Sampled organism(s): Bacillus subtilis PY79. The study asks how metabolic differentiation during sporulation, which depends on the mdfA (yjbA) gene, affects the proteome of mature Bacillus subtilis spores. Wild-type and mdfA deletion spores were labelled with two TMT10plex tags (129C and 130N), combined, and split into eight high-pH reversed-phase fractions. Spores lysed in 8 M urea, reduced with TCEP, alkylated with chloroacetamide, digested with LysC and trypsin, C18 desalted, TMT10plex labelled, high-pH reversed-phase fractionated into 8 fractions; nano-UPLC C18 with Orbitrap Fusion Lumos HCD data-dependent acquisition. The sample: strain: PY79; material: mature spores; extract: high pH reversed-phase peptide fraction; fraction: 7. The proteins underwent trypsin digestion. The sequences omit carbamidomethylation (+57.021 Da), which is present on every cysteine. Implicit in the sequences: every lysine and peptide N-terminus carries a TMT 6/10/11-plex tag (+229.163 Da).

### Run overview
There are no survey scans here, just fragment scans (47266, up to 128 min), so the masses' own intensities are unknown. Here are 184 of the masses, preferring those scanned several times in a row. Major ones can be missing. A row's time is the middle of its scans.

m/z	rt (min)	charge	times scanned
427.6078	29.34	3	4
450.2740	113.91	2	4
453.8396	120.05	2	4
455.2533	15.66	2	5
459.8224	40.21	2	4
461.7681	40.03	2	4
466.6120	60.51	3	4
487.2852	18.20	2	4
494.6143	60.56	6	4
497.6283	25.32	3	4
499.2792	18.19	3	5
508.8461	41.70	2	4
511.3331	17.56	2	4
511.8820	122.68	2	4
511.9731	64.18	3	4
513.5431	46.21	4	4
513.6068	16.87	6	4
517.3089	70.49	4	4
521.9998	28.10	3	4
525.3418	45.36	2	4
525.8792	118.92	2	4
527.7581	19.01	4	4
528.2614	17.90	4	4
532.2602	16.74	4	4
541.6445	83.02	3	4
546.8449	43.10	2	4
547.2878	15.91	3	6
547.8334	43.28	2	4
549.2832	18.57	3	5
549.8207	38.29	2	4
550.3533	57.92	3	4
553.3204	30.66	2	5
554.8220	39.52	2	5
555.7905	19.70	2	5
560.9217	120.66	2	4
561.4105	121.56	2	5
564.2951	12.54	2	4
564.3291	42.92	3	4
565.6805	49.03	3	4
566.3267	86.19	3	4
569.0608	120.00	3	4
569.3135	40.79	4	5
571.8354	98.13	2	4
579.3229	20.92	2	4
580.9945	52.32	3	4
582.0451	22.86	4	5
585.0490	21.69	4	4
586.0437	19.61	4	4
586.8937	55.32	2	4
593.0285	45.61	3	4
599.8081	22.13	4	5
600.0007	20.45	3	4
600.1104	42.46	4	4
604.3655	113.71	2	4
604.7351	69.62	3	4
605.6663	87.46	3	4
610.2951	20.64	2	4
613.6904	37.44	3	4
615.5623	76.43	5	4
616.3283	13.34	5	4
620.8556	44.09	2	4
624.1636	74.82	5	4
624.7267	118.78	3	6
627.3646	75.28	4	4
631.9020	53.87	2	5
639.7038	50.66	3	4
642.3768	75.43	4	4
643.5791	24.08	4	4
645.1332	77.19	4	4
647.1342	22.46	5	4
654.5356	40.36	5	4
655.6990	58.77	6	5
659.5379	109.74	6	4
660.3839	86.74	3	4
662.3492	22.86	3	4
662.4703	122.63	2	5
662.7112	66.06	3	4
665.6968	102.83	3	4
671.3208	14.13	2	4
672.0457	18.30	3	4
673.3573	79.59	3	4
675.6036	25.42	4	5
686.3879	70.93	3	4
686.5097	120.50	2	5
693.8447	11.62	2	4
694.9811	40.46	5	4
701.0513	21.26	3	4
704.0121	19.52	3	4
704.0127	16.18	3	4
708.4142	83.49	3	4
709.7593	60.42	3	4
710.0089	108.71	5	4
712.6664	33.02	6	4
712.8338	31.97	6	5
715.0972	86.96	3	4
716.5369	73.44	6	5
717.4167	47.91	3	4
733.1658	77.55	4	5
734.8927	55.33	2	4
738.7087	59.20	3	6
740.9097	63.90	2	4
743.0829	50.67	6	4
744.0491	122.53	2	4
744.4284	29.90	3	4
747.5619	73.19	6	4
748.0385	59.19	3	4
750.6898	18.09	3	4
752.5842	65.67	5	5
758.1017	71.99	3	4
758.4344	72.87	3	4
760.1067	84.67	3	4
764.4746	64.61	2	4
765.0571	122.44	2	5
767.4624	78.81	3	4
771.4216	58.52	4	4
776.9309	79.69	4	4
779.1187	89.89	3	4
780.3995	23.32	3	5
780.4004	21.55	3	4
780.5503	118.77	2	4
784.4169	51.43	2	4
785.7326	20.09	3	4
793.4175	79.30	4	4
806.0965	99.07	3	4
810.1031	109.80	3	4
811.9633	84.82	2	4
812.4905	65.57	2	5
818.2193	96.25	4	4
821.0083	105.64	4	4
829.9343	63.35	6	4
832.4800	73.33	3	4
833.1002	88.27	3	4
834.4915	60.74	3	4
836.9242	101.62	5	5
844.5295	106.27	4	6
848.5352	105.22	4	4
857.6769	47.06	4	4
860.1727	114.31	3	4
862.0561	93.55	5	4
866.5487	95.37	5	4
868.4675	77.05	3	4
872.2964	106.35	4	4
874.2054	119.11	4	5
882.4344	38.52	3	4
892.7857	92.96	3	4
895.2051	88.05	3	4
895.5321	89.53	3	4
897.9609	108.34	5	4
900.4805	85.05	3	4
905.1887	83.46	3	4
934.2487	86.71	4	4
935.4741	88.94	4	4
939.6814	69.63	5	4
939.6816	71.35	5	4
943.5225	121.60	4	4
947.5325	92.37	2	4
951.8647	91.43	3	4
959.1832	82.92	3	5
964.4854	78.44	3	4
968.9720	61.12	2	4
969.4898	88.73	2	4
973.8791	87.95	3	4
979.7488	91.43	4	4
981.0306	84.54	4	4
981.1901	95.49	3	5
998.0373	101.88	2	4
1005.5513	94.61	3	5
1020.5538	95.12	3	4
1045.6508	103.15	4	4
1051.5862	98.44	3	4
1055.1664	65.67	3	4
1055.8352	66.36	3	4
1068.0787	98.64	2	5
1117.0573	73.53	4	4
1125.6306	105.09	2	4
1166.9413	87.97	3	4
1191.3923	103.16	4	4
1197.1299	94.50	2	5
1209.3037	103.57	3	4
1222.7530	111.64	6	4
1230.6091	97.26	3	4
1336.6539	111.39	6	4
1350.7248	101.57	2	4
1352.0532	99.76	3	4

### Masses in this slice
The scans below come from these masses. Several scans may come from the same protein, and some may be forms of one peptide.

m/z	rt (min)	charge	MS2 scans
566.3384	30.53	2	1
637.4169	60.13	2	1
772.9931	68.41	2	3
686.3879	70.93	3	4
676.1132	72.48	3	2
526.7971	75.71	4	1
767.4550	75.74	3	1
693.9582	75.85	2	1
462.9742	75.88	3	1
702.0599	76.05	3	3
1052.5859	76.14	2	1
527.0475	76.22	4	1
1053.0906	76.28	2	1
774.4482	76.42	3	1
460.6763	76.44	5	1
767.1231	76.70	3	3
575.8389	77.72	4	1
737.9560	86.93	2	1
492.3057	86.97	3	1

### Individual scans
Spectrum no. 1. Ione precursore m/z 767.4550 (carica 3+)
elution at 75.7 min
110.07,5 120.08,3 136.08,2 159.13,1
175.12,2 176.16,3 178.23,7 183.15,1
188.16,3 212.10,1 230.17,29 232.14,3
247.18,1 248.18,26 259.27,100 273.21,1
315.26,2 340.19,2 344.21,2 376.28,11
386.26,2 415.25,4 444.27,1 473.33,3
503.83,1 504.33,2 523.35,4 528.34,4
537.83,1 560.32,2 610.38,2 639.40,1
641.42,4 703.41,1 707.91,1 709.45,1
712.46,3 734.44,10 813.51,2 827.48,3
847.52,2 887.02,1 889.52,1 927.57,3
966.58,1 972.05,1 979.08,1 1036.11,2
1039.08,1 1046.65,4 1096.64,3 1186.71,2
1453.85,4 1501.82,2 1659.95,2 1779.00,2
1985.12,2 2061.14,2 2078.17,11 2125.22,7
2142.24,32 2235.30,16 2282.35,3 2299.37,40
ID: NAIIATGSRPIELPNFK isolated at M+1
Confidence: moderate, 80%
Source protein: Dihydrolipoyl dehydrogenase (pdhD, P21880), if the peptide is right
Ion assignments: 376.28 (y1); 523.35 (y2); 734.44 (y4); 847.52 (y5); 1186.71 (y8); 344.21 (b1); 415.25 (b2); 528.34 (b3); 641.42 (b4); 712.46 (b5); 813.51 (b6); 1096.64 (b9-NH3); 2299.37 (prec); 120.08 (immonium F); 230.17 (intact tag)

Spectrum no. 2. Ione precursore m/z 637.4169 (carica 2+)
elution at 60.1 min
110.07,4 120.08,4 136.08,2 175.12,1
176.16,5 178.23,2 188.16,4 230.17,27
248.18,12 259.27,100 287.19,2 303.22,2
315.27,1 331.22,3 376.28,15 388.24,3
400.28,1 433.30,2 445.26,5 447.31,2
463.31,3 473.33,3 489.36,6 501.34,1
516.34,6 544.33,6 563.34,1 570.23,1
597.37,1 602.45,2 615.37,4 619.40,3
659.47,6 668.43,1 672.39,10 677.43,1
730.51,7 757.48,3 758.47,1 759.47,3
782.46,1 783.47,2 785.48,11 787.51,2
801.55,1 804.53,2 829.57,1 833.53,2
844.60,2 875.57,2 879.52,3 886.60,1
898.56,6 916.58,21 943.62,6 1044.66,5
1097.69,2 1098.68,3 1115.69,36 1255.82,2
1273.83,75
ID: TGGVAGLLK
Confidence: very high, 99%
Source protein: Dihydrolipoyl dehydrogenase (pdhD, P21880)
Ion assignments: 376.28 (y1); 489.36 (y2); 602.45 (y3); 659.47 (y4); 730.51 (y5); 829.57 (y6); 886.60 (y7); 943.62 (y8); 331.22 (b1); 388.24 (b2); 445.26 (b3); 544.33 (b4); 615.37 (b5); 672.39 (b6); 785.48 (b7); 898.56 (b8); 303.22 (a1); 516.34 (a4); 757.48 (a7); 1273.83 (prec); 230.17 (intact tag)

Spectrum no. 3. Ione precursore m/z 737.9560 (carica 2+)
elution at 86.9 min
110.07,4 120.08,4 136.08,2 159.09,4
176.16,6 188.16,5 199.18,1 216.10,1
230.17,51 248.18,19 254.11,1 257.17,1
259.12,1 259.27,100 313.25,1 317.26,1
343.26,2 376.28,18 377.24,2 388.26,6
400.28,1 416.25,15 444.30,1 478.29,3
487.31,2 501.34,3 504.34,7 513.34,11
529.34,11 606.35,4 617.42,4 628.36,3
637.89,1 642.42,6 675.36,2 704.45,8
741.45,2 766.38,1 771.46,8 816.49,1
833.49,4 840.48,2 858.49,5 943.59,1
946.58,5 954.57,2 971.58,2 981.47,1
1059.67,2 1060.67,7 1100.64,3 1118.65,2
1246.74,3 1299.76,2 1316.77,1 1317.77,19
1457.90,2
ID: WLLESLQK
Confidence: very high, 99%
Source protein: UPF0702 transmembrane protein YrbG (yrbG, O32050)
Ion assignments: 376.28 (y1); 504.34 (y2); 617.42 (y3); 704.45 (y4); 833.49 (y5); 946.58 (y6); 1059.67 (y7); 416.25 (b1); 529.34 (b2); 642.42 (b3); 771.46 (b4); 858.49 (b5); 971.58 (b6); 487.31 (y2-NH3); 840.48 (b5-H2O); 388.26 (a1); 501.34 (a2); 943.59 (a6); 159.09 (immonium W); 230.17 (intact tag)

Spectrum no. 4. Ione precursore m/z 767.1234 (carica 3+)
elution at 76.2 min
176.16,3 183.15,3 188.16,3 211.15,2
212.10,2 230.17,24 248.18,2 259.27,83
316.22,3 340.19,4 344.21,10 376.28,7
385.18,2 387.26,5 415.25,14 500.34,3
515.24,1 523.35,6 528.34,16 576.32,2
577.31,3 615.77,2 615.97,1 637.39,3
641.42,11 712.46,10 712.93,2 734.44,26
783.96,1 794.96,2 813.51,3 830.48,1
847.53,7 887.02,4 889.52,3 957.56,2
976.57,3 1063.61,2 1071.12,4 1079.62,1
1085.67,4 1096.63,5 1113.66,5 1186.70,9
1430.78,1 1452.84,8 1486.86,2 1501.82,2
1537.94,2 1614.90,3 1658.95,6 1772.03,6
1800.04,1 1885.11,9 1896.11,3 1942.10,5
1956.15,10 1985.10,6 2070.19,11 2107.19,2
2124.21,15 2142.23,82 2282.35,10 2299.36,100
ID: NAIIATGSRPIELPNFK
Confidence: very high, 99%
Source protein: Dihydrolipoyl dehydrogenase (pdhD, P21880)
Ion assignments: 376.28 (y1); 523.35 (y2); 637.39 (y3); 734.44 (y4); 847.53 (y5); 976.57 (y6); 1186.70 (y8); 1486.86 (y11); 1658.95 (y13); 1772.03 (y14); 1885.11 (y15); 1956.15 (y16); 344.21 (b1); 415.25 (b2); 528.34 (b3); 641.42 (b4); 712.46 (b5); 813.51 (b6); 957.56 (b8); 1113.66 (b9); 1452.84 (b12); 1096.63 (b9-NH3); 316.22 (a1); 387.26 (a2); 500.34 (a3); 1085.67 (a9); 2299.36 (prec); 340.19 (internal PIE); 230.17 (intact tag)

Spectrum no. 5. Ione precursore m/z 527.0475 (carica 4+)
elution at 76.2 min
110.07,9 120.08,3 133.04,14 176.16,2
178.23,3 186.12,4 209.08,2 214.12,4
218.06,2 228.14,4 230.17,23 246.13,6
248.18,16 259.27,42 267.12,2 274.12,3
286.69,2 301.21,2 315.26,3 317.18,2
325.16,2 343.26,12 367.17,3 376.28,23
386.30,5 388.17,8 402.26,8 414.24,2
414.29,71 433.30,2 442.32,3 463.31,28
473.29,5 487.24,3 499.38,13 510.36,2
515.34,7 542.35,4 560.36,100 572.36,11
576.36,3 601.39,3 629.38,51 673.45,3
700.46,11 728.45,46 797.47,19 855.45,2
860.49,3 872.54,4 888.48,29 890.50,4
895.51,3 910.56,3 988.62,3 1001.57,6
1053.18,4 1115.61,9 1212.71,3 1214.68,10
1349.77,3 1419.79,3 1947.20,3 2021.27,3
ID: ATLGGVCLNVGCIPSK isolated at M+1
Confidence: very high, 99%
Source protein: Dihydrolipoyl dehydrogenase (pdhD, P21880)
Ion assignments: 376.28 (y1); 463.31 (y2); 560.36 (y3); 673.45 (y4); 890.50 (y6); 301.21 (b1); 402.26 (b2); 515.34 (b3); 572.36 (b4); 629.38 (b5); 728.45 (b6); 888.48 (b7); 1001.57 (b8); 1115.61 (b9); 1214.68 (b10); 542.35 (y3-H2O); 601.39 (a5); 700.46 (a6); 860.49 (a7); 186.12 (internal NV-CO); 214.12 (internal NV); 218.06 (internal GC); 228.14 (internal LN); 246.13 (internal CL-CO); 274.12 (internal CL); 388.17 (internal CLN); 487.24 (internal VCLN); 133.04 (immonium C(cam)); 230.17 (intact tag)

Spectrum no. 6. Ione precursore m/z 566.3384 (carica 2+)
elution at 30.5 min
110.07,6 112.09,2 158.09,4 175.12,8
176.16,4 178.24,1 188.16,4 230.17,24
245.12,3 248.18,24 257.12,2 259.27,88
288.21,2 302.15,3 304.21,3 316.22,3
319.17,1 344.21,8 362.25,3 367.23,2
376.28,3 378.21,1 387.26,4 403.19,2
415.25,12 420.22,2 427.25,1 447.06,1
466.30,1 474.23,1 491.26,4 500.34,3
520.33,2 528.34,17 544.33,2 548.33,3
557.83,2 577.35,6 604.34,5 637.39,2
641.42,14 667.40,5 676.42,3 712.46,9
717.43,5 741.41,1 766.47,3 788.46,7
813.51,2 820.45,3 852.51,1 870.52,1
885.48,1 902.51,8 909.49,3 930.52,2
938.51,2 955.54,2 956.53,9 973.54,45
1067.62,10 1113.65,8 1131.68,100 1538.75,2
Relative to scan 4, this peptide measures about 1167.69 Da lighter. Recurring here: scan 4's b1, b2, b3, b4, b5 and b6. Shifted by that mass: that scan's y11 to 319.17 (y3 here), y13 to 491.26 (y5 here), y14 to 604.34 (y6 here), y15 to 717.43 (y7 here), y16 to 788.46 (y8 here).
ID: NAIIATGSR
Confidence: very high, 99%
Source protein: Dihydrolipoyl dehydrogenase (pdhD, P21880)
Ion assignments: 175.12 (y1); 319.17 (y3); 420.22 (y4); 491.26 (y5); 604.34 (y6); 717.43 (y7); 788.46 (y8); 344.21 (b1); 415.25 (b2); 528.34 (b3); 641.42 (b4); 712.46 (b5); 813.51 (b6); 870.52 (b7); 158.09 (y1-NH3); 245.12 (y2-NH3); 302.15 (y3-NH3); 403.19 (y4-NH3); 474.23 (y5-NH3); 852.51 (b7-H2O); 316.22 (a1); 387.26 (a2); 500.34 (a3); 557.83 (prec-NH3^2); 1131.68 (prec); 112.09 (immonium R-NH3); 230.17 (intact tag)

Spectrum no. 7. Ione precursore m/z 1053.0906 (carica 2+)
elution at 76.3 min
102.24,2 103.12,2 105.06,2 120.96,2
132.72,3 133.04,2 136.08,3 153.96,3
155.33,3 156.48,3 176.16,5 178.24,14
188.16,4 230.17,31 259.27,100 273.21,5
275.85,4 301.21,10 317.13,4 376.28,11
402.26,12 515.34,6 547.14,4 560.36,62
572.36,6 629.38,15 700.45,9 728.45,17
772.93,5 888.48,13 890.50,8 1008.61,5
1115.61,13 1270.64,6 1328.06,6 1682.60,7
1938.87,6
ID: ATLGGVCLNVGCIPSK isolated at M+1
Confidence: very high, 99%
Source protein: Dihydrolipoyl dehydrogenase (pdhD, P21880)
Ion assignments: 376.28 (y1); 560.36 (y3); 890.50 (y6); 301.21 (b1); 402.26 (b2); 515.34 (b3); 572.36 (b4); 629.38 (b5); 728.45 (b6); 888.48 (b7); 1115.61 (b9); 273.21 (a1); 700.45 (a6); 317.13 (internal GVC); 133.04 (immonium C(cam)); 230.17 (intact tag)

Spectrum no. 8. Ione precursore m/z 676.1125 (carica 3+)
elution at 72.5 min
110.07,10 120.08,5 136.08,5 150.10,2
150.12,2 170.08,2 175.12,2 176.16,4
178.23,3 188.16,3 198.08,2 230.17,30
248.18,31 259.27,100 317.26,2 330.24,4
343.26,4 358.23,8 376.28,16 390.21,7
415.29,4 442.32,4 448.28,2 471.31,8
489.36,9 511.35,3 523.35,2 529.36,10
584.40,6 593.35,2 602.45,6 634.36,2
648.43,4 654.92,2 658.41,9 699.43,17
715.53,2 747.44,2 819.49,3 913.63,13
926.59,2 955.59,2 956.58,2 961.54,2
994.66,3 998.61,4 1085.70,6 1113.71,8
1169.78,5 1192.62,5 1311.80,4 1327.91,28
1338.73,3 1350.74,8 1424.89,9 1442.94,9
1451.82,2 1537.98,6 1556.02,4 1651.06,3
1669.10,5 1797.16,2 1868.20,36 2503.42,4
ID: QLLDGKPTIIIK
Confidence: very high, 99%
Source protein: UPF0702 transmembrane protein YrbG (yrbG, O32050)
Ion assignments: 376.28 (y1); 489.36 (y2); 602.45 (y3); 715.53 (y4); 913.63 (y6); 1327.91 (y8); 1442.94 (y9); 1556.02 (y10); 1669.10 (y11); 358.23 (b1); 471.31 (b2); 584.40 (b3); 699.43 (b4); 1113.71 (b6); 1311.80 (b8); 1424.89 (b9); 1537.98 (b10); 1651.06 (b11); 330.24 (a1); 230.17 (intact tag)

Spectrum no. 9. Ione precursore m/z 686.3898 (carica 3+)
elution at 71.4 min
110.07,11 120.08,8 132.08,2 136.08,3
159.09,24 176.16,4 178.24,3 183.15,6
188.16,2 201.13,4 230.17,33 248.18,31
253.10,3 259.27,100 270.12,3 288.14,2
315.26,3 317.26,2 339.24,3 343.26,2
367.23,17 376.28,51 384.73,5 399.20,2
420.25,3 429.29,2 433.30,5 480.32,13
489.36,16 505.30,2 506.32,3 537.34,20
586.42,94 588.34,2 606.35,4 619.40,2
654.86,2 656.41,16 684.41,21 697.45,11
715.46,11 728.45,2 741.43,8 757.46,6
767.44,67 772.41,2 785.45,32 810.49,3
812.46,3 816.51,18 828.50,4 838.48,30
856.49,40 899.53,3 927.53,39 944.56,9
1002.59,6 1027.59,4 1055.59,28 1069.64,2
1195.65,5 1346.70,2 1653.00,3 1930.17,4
ID: HLGFTAAQWTEPIK
Confidence: very high, 99%
Source protein: Ribosome protection protein VmlR (vmlR, P39115)
Ion assignments: 376.28 (y1); 489.36 (y2); 586.42 (y3); 715.46 (y4); 816.51 (y5); 1002.59 (y6); 367.23 (b1); 480.32 (b2); 537.34 (b3); 684.41 (b4); 785.45 (b5); 856.49 (b6); 927.53 (b7); 1055.59 (b8); 697.45 (y4-H2O); 767.44 (b5-H2O); 838.48 (b6-H2O); 339.24 (a1); 656.41 (a4); 757.46 (a5); 828.50 (a6); 899.53 (a7); 1027.59 (a8); 270.12 (internal WT-H2O); 288.14 (internal WT); 110.07 (immonium H); 120.08 (immonium F); 159.09 (immonium W); 230.17 (intact tag)

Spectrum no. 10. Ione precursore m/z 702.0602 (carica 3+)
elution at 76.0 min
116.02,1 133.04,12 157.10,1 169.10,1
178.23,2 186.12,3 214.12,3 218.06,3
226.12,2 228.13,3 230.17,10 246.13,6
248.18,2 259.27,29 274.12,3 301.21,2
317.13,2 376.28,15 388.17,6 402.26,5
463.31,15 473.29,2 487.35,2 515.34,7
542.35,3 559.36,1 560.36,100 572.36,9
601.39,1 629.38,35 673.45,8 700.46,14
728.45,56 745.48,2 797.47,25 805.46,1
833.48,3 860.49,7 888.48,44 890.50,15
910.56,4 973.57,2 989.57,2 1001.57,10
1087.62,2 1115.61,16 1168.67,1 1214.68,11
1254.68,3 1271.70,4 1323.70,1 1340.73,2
ID: ATLGGVCLNVGCIPSK
Confidence: very high, 99%
Source protein: Dihydrolipoyl dehydrogenase (pdhD, P21880)
Ion assignments: 376.28 (y1); 463.31 (y2); 560.36 (y3); 673.45 (y4); 833.48 (y5); 890.50 (y6); 989.57 (y7); 301.21 (b1); 402.26 (b2); 515.34 (b3); 572.36 (b4); 629.38 (b5); 728.45 (b6); 888.48 (b7); 1001.57 (b8); 1115.61 (b9); 1214.68 (b10); 1271.70 (b11); 542.35 (y3-H2O); 1254.68 (b11-NH3); 487.35 (a3); 601.39 (a5); 700.46 (a6); 860.49 (a7); 973.57 (a8); 1087.62 (a9); 157.10 (internal GV); 186.12 (internal NV-CO); 214.12 (internal NV); 218.06 (internal GC); 228.13 (internal LN); 246.13 (internal CL-CO); 274.12 (internal CL); 317.13 (internal GVC); 388.17 (internal CLN); 133.04 (immonium C(cam)); 230.17 (intact tag)

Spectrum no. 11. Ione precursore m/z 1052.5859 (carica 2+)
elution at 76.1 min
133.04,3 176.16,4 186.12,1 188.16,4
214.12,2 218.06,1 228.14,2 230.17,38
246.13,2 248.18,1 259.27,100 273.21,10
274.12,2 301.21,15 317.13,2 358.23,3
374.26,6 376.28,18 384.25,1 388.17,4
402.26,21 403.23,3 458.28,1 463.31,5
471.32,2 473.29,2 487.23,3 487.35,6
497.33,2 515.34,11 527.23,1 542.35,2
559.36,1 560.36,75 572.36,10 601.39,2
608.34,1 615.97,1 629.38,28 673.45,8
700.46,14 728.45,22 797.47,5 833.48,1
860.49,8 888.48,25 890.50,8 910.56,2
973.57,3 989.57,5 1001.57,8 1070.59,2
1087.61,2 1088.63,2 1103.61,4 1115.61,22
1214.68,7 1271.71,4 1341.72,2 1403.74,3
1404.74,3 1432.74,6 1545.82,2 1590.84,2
The same neutral mass as scan 10, in a different charge state and at about the same time. Shared peaks include that scan's b11, y1, y2, y3, y4, y5, y6 and y7.
ID: ATLGGVCLNVGCIPSK
Confidence: very high, 99%
Source protein: Dihydrolipoyl dehydrogenase (pdhD, P21880)
Ion assignments: 376.28 (y1); 463.31 (y2); 560.36 (y3); 673.45 (y4); 833.48 (y5); 890.50 (y6); 989.57 (y7); 1103.61 (y8); 301.21 (b1); 402.26 (b2); 515.34 (b3); 572.36 (b4); 629.38 (b5); 728.45 (b6); 888.48 (b7); 1001.57 (b8); 1115.61 (b9); 1214.68 (b10); 1271.71 (b11); 542.35 (y3-H2O); 384.25 (b2-H2O); 497.33 (b3-H2O); 273.21 (a1); 374.26 (a2); 487.35 (a3); 601.39 (a5); 700.46 (a6); 860.49 (a7); 973.57 (a8); 1087.61 (a9); 186.12 (internal NV-CO); 214.12 (internal NV); 218.06 (internal GC); 228.14 (internal LN); 246.13 (internal CL-CO); 274.12 (internal CL); 317.13 (internal GVC); 388.17 (internal CLN); 487.23 (internal VCLN); 133.04 (immonium C(cam)); 230.17 (intact tag)

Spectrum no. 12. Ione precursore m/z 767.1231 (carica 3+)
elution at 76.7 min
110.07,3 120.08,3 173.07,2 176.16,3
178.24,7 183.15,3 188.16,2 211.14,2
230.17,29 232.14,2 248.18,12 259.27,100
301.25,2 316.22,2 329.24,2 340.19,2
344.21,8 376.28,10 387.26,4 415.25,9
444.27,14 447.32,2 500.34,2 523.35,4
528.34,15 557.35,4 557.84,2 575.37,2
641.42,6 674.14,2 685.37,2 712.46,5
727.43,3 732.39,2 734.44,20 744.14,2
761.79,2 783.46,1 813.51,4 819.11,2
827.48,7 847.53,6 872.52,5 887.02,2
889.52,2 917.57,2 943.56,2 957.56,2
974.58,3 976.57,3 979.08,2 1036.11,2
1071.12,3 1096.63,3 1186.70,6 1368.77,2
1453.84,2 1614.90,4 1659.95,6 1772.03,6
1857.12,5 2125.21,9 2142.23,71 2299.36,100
Same precursor as scan 4. The peaks in common include scan 4's b8, y1, y2, y4, y5, y6, y8 and y14.
ID: NAIIATGSRPIELPNFK
Confidence: very high, 99%
Source protein: Dihydrolipoyl dehydrogenase (pdhD, P21880)
Ion assignments: 376.28 (y1); 523.35 (y2); 734.44 (y4); 847.53 (y5); 976.57 (y6); 1186.70 (y8); 1772.03 (y14); 344.21 (b1); 415.25 (b2); 528.34 (b3); 641.42 (b4); 712.46 (b5); 813.51 (b6); 957.56 (b8); 783.46 (b13^2); 1096.63 (b9-NH3); 316.22 (a1); 387.26 (a2); 500.34 (a3); 2299.36 (prec); 340.19 (internal PIE); 120.08 (immonium F); 230.17 (intact tag)

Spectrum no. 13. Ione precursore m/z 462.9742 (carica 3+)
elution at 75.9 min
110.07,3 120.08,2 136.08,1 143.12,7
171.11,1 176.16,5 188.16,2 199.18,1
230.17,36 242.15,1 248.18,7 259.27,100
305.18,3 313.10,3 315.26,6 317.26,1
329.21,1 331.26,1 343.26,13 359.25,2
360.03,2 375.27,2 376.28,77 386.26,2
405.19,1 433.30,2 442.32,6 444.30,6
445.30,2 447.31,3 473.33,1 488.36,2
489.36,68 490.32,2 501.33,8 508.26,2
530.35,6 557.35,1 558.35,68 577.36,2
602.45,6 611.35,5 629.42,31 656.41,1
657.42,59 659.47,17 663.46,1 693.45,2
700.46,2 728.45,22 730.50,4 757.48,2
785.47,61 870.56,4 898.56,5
Relative to scan 2, this peptide measures about 113.08 Da heavier. Shared peaks include scan 2's y1, y2, y3, y4 and y5. Shifted by that mass: scan 2's b1 to 444.30 (b2 here), b2 to 501.33 (b3 here), b3 to 558.35 (b4 here), b4 to 657.42 (b5 here), b5 to 728.45 (b6 here).
ID: LTGGVAGLLK
Confidence: very high, 99%
Source protein: Dihydrolipoyl dehydrogenase (pdhD, P21880)
Ion assignments: 376.28 (y1); 489.36 (y2); 602.45 (y3); 659.47 (y4); 730.50 (y5); 343.26 (b1); 444.30 (b2); 501.33 (b3); 558.35 (b4); 657.42 (b5); 728.45 (b6); 785.47 (b7); 898.56 (b8); 359.25 (y1-NH3); 315.26 (a1); 473.33 (a3); 530.35 (a4); 629.42 (a5); 700.46 (a6); 757.48 (a7); 870.56 (a8); 143.12 (internal VA-CO); 171.11 (internal VA); 242.15 (internal AGL); 230.17 (intact tag)

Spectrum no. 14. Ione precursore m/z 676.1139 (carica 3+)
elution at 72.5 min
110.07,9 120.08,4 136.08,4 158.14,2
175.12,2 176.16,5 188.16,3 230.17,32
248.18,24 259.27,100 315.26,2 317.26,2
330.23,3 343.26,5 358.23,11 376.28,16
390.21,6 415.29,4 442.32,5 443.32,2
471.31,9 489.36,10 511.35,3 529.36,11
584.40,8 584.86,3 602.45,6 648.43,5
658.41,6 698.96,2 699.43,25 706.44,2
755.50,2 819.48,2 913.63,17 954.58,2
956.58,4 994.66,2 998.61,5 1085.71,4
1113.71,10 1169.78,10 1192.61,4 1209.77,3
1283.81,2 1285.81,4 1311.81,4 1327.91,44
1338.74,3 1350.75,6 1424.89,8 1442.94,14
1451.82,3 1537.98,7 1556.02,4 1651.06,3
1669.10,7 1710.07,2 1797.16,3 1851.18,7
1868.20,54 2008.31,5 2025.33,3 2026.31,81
The same precursor as scan 8 and at about the same time. The peaks in common include scan 8's y1, y2, y3, y6, y8, y9, y10 and y11.
ID: QLLDGKPTIIIK
Confidence: very high, 99%
Source protein: UPF0702 transmembrane protein YrbG (yrbG, O32050)
Ion assignments: 376.28 (y1); 489.36 (y2); 602.45 (y3); 913.63 (y6); 1327.91 (y8); 1442.94 (y9); 1556.02 (y10); 1669.10 (y11); 358.23 (b1); 471.31 (b2); 584.40 (b3); 699.43 (b4); 1113.71 (b6); 1311.81 (b8); 1424.89 (b9); 1537.98 (b10); 1651.06 (b11); 330.23 (a1); 443.32 (a2); 1085.71 (a6); 1283.81 (a8); 230.17 (intact tag)

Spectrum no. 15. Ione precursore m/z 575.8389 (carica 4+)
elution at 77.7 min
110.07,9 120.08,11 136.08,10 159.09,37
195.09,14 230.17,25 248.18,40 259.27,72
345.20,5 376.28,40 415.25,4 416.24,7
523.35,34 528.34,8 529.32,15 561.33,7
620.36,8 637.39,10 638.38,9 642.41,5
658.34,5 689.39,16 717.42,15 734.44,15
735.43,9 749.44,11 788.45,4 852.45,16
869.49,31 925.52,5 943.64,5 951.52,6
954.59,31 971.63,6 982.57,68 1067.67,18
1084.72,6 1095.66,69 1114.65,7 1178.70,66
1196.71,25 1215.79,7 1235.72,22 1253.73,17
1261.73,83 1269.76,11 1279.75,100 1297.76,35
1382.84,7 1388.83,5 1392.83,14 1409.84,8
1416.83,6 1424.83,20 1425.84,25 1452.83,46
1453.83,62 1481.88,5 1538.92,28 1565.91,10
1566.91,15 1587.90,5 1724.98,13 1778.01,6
Compared with scan 4, this peptide measures about 0.98 Da heavier. Shared peaks include scan 4's y1, y2, y3 and y4. Shifted by that mass: that scan's b1 to 345.20, b2 to 416.24, b3 to 529.32, b4 to 642.41, b9 to 1114.65.
ID: N(deam)AIIATGSRPIELPNFK
Confidence: very high, 99%
Source protein: Dihydrolipoyl dehydrogenase (pdhD, P21880)
Ion assignments: 376.28 (y1); 523.35 (y2); 637.39 (y3); 734.44 (y4); 1587.90 (y12); 345.20 (b1); 416.24 (b2); 529.32 (b3); 642.41 (b4); 1114.65 (b9); 1453.83 (b12); 1566.91 (b13); 1778.01 (b15); 620.36 (y3-NH3); 717.42 (y4-NH3); 735.43 (y11-NH3^2); 1425.84 (a12); 1538.92 (a13); 120.08 (immonium F); 230.17 (intact tag)

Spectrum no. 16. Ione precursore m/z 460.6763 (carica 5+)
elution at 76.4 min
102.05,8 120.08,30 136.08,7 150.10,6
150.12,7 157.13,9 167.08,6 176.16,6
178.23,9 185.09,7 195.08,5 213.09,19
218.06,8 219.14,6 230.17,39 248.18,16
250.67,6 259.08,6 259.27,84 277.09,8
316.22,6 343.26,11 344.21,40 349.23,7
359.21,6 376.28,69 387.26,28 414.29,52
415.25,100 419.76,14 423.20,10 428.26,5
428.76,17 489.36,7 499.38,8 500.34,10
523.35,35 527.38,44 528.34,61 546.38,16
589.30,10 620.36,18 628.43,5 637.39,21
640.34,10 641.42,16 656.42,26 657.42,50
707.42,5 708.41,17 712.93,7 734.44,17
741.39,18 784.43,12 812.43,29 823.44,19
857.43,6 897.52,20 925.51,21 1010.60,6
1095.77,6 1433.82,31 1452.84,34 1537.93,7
Same neutral mass as scan 12, at another charge and at about the same time. The peaks in common include that scan's b1, b2, b3, b4, y1, y2 and y4.
ID: NAIIATGSRPIELPNFK
Confidence: very high, 99%
Source protein: Dihydrolipoyl dehydrogenase (pdhD, P21880)
Ion assignments: 376.28 (y1); 523.35 (y2); 637.39 (y3); 734.44 (y4); 344.21 (b1); 415.25 (b2); 528.34 (b3); 641.42 (b4); 1452.84 (b12); 620.36 (y3-NH3); 359.21 (y4-NH3^2); 316.22 (a1); 387.26 (a2); 500.34 (a3); 102.05 (immonium E); 120.08 (immonium F); 230.17 (intact tag)

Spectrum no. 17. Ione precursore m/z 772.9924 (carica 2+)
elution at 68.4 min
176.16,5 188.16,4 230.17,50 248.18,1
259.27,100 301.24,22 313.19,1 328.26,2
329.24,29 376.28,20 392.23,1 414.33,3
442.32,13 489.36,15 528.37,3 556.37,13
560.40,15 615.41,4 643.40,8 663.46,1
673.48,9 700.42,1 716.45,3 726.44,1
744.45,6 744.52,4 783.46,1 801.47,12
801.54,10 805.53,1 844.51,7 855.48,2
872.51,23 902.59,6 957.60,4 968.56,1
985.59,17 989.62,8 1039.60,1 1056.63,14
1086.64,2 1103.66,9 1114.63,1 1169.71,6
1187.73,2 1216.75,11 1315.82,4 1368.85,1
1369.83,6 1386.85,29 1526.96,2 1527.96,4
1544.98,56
ID: VLNSTGALALK
Confidence: very high, 99%
Source protein: Dihydrolipoyl dehydrogenase (pdhD, P21880)
Ion assignments: 376.28 (y1); 489.36 (y2); 560.40 (y3); 673.48 (y4); 744.52 (y5); 801.54 (y6); 902.59 (y7); 989.62 (y8); 1103.66 (y9); 1216.75 (y10); 329.24 (b1); 442.32 (b2); 556.37 (b3); 643.40 (b4); 744.45 (b5); 801.47 (b6); 872.51 (b7); 985.59 (b8); 1056.63 (b9); 1169.71 (b10); 1086.64 (y9-NH3); 726.44 (b5-H2O); 783.46 (b6-H2O); 855.48 (b7-NH3); 968.56 (b8-NH3); 1039.60 (b9-NH3); 301.24 (a1); 414.33 (a2); 528.37 (a3); 615.41 (a4); 716.45 (a5); 844.51 (a7); 957.60 (a8); 1544.98 (prec); 313.19 (internal GALA); 230.17 (intact tag)

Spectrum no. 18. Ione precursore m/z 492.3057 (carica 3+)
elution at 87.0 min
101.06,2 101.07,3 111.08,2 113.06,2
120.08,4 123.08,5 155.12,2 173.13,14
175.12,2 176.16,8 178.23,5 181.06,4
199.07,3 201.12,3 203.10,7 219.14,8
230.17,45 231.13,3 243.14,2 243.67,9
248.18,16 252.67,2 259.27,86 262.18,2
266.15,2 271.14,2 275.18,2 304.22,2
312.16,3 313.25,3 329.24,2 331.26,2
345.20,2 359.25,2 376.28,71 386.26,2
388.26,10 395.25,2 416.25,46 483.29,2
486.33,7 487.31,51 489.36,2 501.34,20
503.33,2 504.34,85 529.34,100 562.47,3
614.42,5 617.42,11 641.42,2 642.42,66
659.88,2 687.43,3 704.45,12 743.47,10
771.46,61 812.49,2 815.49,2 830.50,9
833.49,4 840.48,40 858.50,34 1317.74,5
Same neutral mass as scan 3, at another charge and at about the same time. Shared peaks include scan 3's b3, b4, b5, y1, y2, y3, y4 and y5.
ID: WLLESLQK
Confidence: very high, 99%
Source protein: UPF0702 transmembrane protein YrbG (yrbG, O32050)
Ion assignments: 376.28 (y1); 504.34 (y2); 252.67 (y2^2); 617.42 (y3); 704.45 (y4); 833.49 (y5); 416.25 (b1); 529.34 (b2); 642.42 (b3); 771.46 (b4); 858.50 (b5); 359.25 (y1-NH3); 486.33 (y2-H2O); 487.31 (y2-NH3); 687.43 (y4-NH3); 815.49 (y5-H2O); 840.48 (b5-H2O); 388.26 (a1); 501.34 (a2); 614.42 (a3); 743.47 (a4); 830.50 (a5); 173.13 (internal SL-CO); 201.12 (internal SL); 243.14 (internal LE); 101.07 (immonium Q); 230.17 (intact tag)

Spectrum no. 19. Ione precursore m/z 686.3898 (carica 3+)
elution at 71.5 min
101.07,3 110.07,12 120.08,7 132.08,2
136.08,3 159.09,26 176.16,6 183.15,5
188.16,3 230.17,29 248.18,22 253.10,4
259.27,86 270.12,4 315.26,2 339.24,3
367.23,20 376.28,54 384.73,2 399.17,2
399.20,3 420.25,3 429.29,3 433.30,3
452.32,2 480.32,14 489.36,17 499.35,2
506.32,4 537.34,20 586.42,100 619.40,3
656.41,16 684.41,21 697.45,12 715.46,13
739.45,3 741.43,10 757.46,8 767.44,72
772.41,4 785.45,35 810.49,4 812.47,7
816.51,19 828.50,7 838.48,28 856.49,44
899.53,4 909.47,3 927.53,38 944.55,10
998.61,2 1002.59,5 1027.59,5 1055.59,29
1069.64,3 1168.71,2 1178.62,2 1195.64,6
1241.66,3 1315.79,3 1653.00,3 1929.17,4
Same precursor as scan 9 and at about the same time. Shared peaks include scan 9's b7, b8, y1, y2, y3, y4, y5 and y6.
ID: HLGFTAAQWTEPIK
Confidence: very high, 99%
Source protein: Ribosome protection protein VmlR (vmlR, P39115)
Ion assignments: 376.28 (y1); 489.36 (y2); 586.42 (y3); 715.46 (y4); 816.51 (y5); 1002.59 (y6); 367.23 (b1); 480.32 (b2); 537.34 (b3); 684.41 (b4); 785.45 (b5); 856.49 (b6); 927.53 (b7); 1055.59 (b8); 1241.66 (b9); 697.45 (y4-H2O); 767.44 (b5-H2O); 838.48 (b6-H2O); 339.24 (a1); 452.32 (a2); 656.41 (a4); 757.46 (a5); 828.50 (a6); 899.53 (a7); 1027.59 (a8); 101.07 (immonium Q); 110.07 (immonium H); 120.08 (immonium F); 159.09 (immonium W); 230.17 (intact tag)

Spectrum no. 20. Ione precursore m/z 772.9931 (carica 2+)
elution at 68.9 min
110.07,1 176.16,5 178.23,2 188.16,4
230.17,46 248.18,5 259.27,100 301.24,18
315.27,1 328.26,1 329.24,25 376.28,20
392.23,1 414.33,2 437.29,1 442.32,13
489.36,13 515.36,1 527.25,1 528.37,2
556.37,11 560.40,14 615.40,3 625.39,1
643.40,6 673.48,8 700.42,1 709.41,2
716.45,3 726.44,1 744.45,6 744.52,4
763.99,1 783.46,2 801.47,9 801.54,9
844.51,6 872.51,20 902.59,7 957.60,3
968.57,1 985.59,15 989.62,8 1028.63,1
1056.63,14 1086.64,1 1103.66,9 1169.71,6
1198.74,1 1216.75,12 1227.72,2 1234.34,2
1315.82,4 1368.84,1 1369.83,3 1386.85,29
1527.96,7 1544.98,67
Same precursor as scan 17. Recurring here: scan 17's y3, y4, y5, y6, y7, y8, y9 and y10.
ID: VLNSTGALALK
Confidence: very high, 99%
Source protein: Dihydrolipoyl dehydrogenase (pdhD, P21880)
Ion assignments: 376.28 (y1); 489.36 (y2); 560.40 (y3); 673.48 (y4); 744.52 (y5); 801.54 (y6); 902.59 (y7); 989.62 (y8); 1103.66 (y9); 1216.75 (y10); 329.24 (b1); 442.32 (b2); 556.37 (b3); 643.40 (b4); 744.45 (b5); 801.47 (b6); 872.51 (b7); 985.59 (b8); 1056.63 (b9); 1169.71 (b10); 1086.64 (y9-NH3); 1198.74 (y10-H2O); 625.39 (b4-H2O); 726.44 (b5-H2O); 783.46 (b6-H2O); 968.57 (b8-NH3); 301.24 (a1); 414.33 (a2); 528.37 (a3); 615.40 (a4); 716.45 (a5); 844.51 (a7); 957.60 (a8); 1028.63 (a9); 763.99 (prec-H2O^2); 1544.98 (prec); 230.17 (intact tag)

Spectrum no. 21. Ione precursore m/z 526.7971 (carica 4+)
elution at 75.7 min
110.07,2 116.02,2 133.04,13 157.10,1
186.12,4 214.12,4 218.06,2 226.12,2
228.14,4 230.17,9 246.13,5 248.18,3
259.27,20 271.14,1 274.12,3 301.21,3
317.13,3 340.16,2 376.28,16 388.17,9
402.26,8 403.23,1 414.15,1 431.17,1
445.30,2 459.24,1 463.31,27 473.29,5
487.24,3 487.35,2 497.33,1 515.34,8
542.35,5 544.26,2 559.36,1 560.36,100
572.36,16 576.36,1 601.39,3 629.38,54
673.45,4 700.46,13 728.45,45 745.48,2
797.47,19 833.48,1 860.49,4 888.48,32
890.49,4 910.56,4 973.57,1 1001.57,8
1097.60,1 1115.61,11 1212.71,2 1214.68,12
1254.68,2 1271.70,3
The same neutral mass as scan 10, at another charge and at about the same time. Shared peaks include that scan's b10, b11, y1, y2, y3, y4, y5 and y6.
ID: ATLGGVCLNVGCIPSK
Confidence: very high, 99%
Source protein: Dihydrolipoyl dehydrogenase (pdhD, P21880)
Ion assignments: 376.28 (y1); 463.31 (y2); 560.36 (y3); 673.45 (y4); 833.48 (y5); 890.49 (y6); 301.21 (b1); 402.26 (b2); 515.34 (b3); 572.36 (b4); 629.38 (b5); 728.45 (b6); 888.48 (b7); 1001.57 (b8); 1115.61 (b9); 1214.68 (b10); 1271.70 (b11); 445.30 (y2-H2O); 542.35 (y3-H2O); 497.33 (b3-H2O); 1097.60 (b9-H2O); 1254.68 (b11-NH3); 487.35 (a3); 601.39 (a5); 700.46 (a6); 860.49 (a7); 973.57 (a8); 157.10 (internal GV); 186.12 (internal NV-CO); 214.12 (internal NV); 218.06 (internal GC); 228.14 (internal LN); 246.13 (internal CL-CO); 271.14 (internal NVG); 274.12 (internal CL); 317.13 (internal GVC); 388.17 (internal CLN); 431.17 (internal NVGC); 487.24 (internal VCLN); 133.04 (immonium C(cam)); 230.17 (intact tag)

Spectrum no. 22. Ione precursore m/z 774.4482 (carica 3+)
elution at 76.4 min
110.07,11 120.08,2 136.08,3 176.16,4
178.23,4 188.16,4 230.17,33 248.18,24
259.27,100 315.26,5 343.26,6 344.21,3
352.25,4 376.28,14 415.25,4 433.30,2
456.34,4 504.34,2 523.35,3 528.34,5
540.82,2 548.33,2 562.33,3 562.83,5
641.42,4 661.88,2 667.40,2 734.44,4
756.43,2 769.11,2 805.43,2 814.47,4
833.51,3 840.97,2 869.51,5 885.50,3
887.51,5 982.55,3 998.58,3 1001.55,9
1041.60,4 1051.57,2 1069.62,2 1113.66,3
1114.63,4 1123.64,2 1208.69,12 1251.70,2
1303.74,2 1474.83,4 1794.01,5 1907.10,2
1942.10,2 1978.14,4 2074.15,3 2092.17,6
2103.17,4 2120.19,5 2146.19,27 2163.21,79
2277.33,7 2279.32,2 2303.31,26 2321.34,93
ID: LITTNDNIHALAFYQK isolated at M+1
Confidence: high, 90%
Source protein: Uncharacterized protein YxbD (yxbD, P46328)
Ion assignments: 376.28 (y1); 504.34 (y2); 667.40 (y3); 814.47 (y4); 885.50 (y5); 998.58 (y6); 1069.62 (y7); 343.26 (b1); 456.34 (b2); 887.51 (b6); 1001.55 (b7); 1114.63 (b8); 1251.70 (b9); 315.26 (a1); 110.07 (immonium H); 120.08 (immonium F); 136.08 (immonium Y); 230.17 (intact tag)

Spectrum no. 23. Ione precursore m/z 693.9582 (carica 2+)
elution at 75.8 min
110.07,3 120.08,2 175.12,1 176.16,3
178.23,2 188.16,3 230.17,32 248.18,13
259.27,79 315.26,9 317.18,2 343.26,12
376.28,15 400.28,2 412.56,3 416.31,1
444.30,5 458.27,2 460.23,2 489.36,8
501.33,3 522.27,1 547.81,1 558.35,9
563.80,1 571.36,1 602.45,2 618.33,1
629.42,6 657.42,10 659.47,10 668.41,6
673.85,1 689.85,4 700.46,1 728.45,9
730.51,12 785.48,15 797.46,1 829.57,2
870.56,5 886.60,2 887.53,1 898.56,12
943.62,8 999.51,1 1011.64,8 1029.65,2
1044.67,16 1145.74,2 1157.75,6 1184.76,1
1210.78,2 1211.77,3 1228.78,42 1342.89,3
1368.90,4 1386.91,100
Same neutral mass as scan 13, at another charge and at about the same time. Recurring here: that scan's b6, b7, b8, y1, y2, y3, y4 and y5.
ID: LTGGVAGLLK
Confidence: very high, 99%
Source protein: Dihydrolipoyl dehydrogenase (pdhD, P21880)
Ion assignments: 376.28 (y1); 489.36 (y2); 602.45 (y3); 659.47 (y4); 730.51 (y5); 829.57 (y6); 886.60 (y7); 943.62 (y8); 1044.67 (y9); 343.26 (b1); 444.30 (b2); 501.33 (b3); 558.35 (b4); 657.42 (b5); 728.45 (b6); 785.48 (b7); 898.56 (b8); 1011.64 (b9); 315.26 (a1); 416.31 (a2); 629.42 (a5); 700.46 (a6); 870.56 (a8); 1386.91 (prec); 230.17 (intact tag)

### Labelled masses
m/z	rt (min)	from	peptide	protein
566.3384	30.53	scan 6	NAIIATGSR	pdhD
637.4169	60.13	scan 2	TGGVAGLLK	pdhD
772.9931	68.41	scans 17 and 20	VLNSTGALALK	pdhD
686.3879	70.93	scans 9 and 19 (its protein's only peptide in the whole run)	HLGFTAAQWTEPIK	vmlR (rests on one peptide)
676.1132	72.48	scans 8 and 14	QLLDGKPTIIIK	yrbG
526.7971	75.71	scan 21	ATLGGVCLNVGCIPSK	pdhD
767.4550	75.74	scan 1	NAIIATGSRPIELPNFK isolated at M+1 (uncertain)	pdhD, if the peptide is right
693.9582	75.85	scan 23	LTGGVAGLLK	pdhD
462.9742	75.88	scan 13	LTGGVAGLLK	pdhD
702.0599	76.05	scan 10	ATLGGVCLNVGCIPSK	pdhD
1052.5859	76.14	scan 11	ATLGGVCLNVGCIPSK	pdhD
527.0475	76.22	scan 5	ATLGGVCLNVGCIPSK isolated at M+1	pdhD
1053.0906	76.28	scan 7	ATLGGVCLNVGCIPSK isolated at M+1	pdhD
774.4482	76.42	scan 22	LITTNDNIHALAFYQK isolated at M+1	yxbD
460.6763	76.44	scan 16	NAIIATGSRPIELPNFK	pdhD
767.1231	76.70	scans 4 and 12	NAIIATGSRPIELPNFK	pdhD
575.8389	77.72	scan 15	N(deam)AIIATGSRPIELPNFK	pdhD
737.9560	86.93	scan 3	WLLESLQK	yrbG
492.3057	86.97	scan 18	WLLESLQK	yrbG

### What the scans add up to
- Scans 2, 4, 5, 6, 7, 10, 11, 12, 13, 15, 16, 17, 20, 21 and 23: 6 peptides of Dihydrolipoyl dehydrogenase (pdhD, P21880). These scans cover residues 41-56, 99-108, 142-158 and 163-173 of its 470 residues. Scan 1 may belong here too.
- Scans 3, 8, 14 and 18: 2 peptides of UPF0702 transmembrane protein YrbG (yrbG, O32050). These scans cover residues 88-99 and 182-189 of its 218 residues.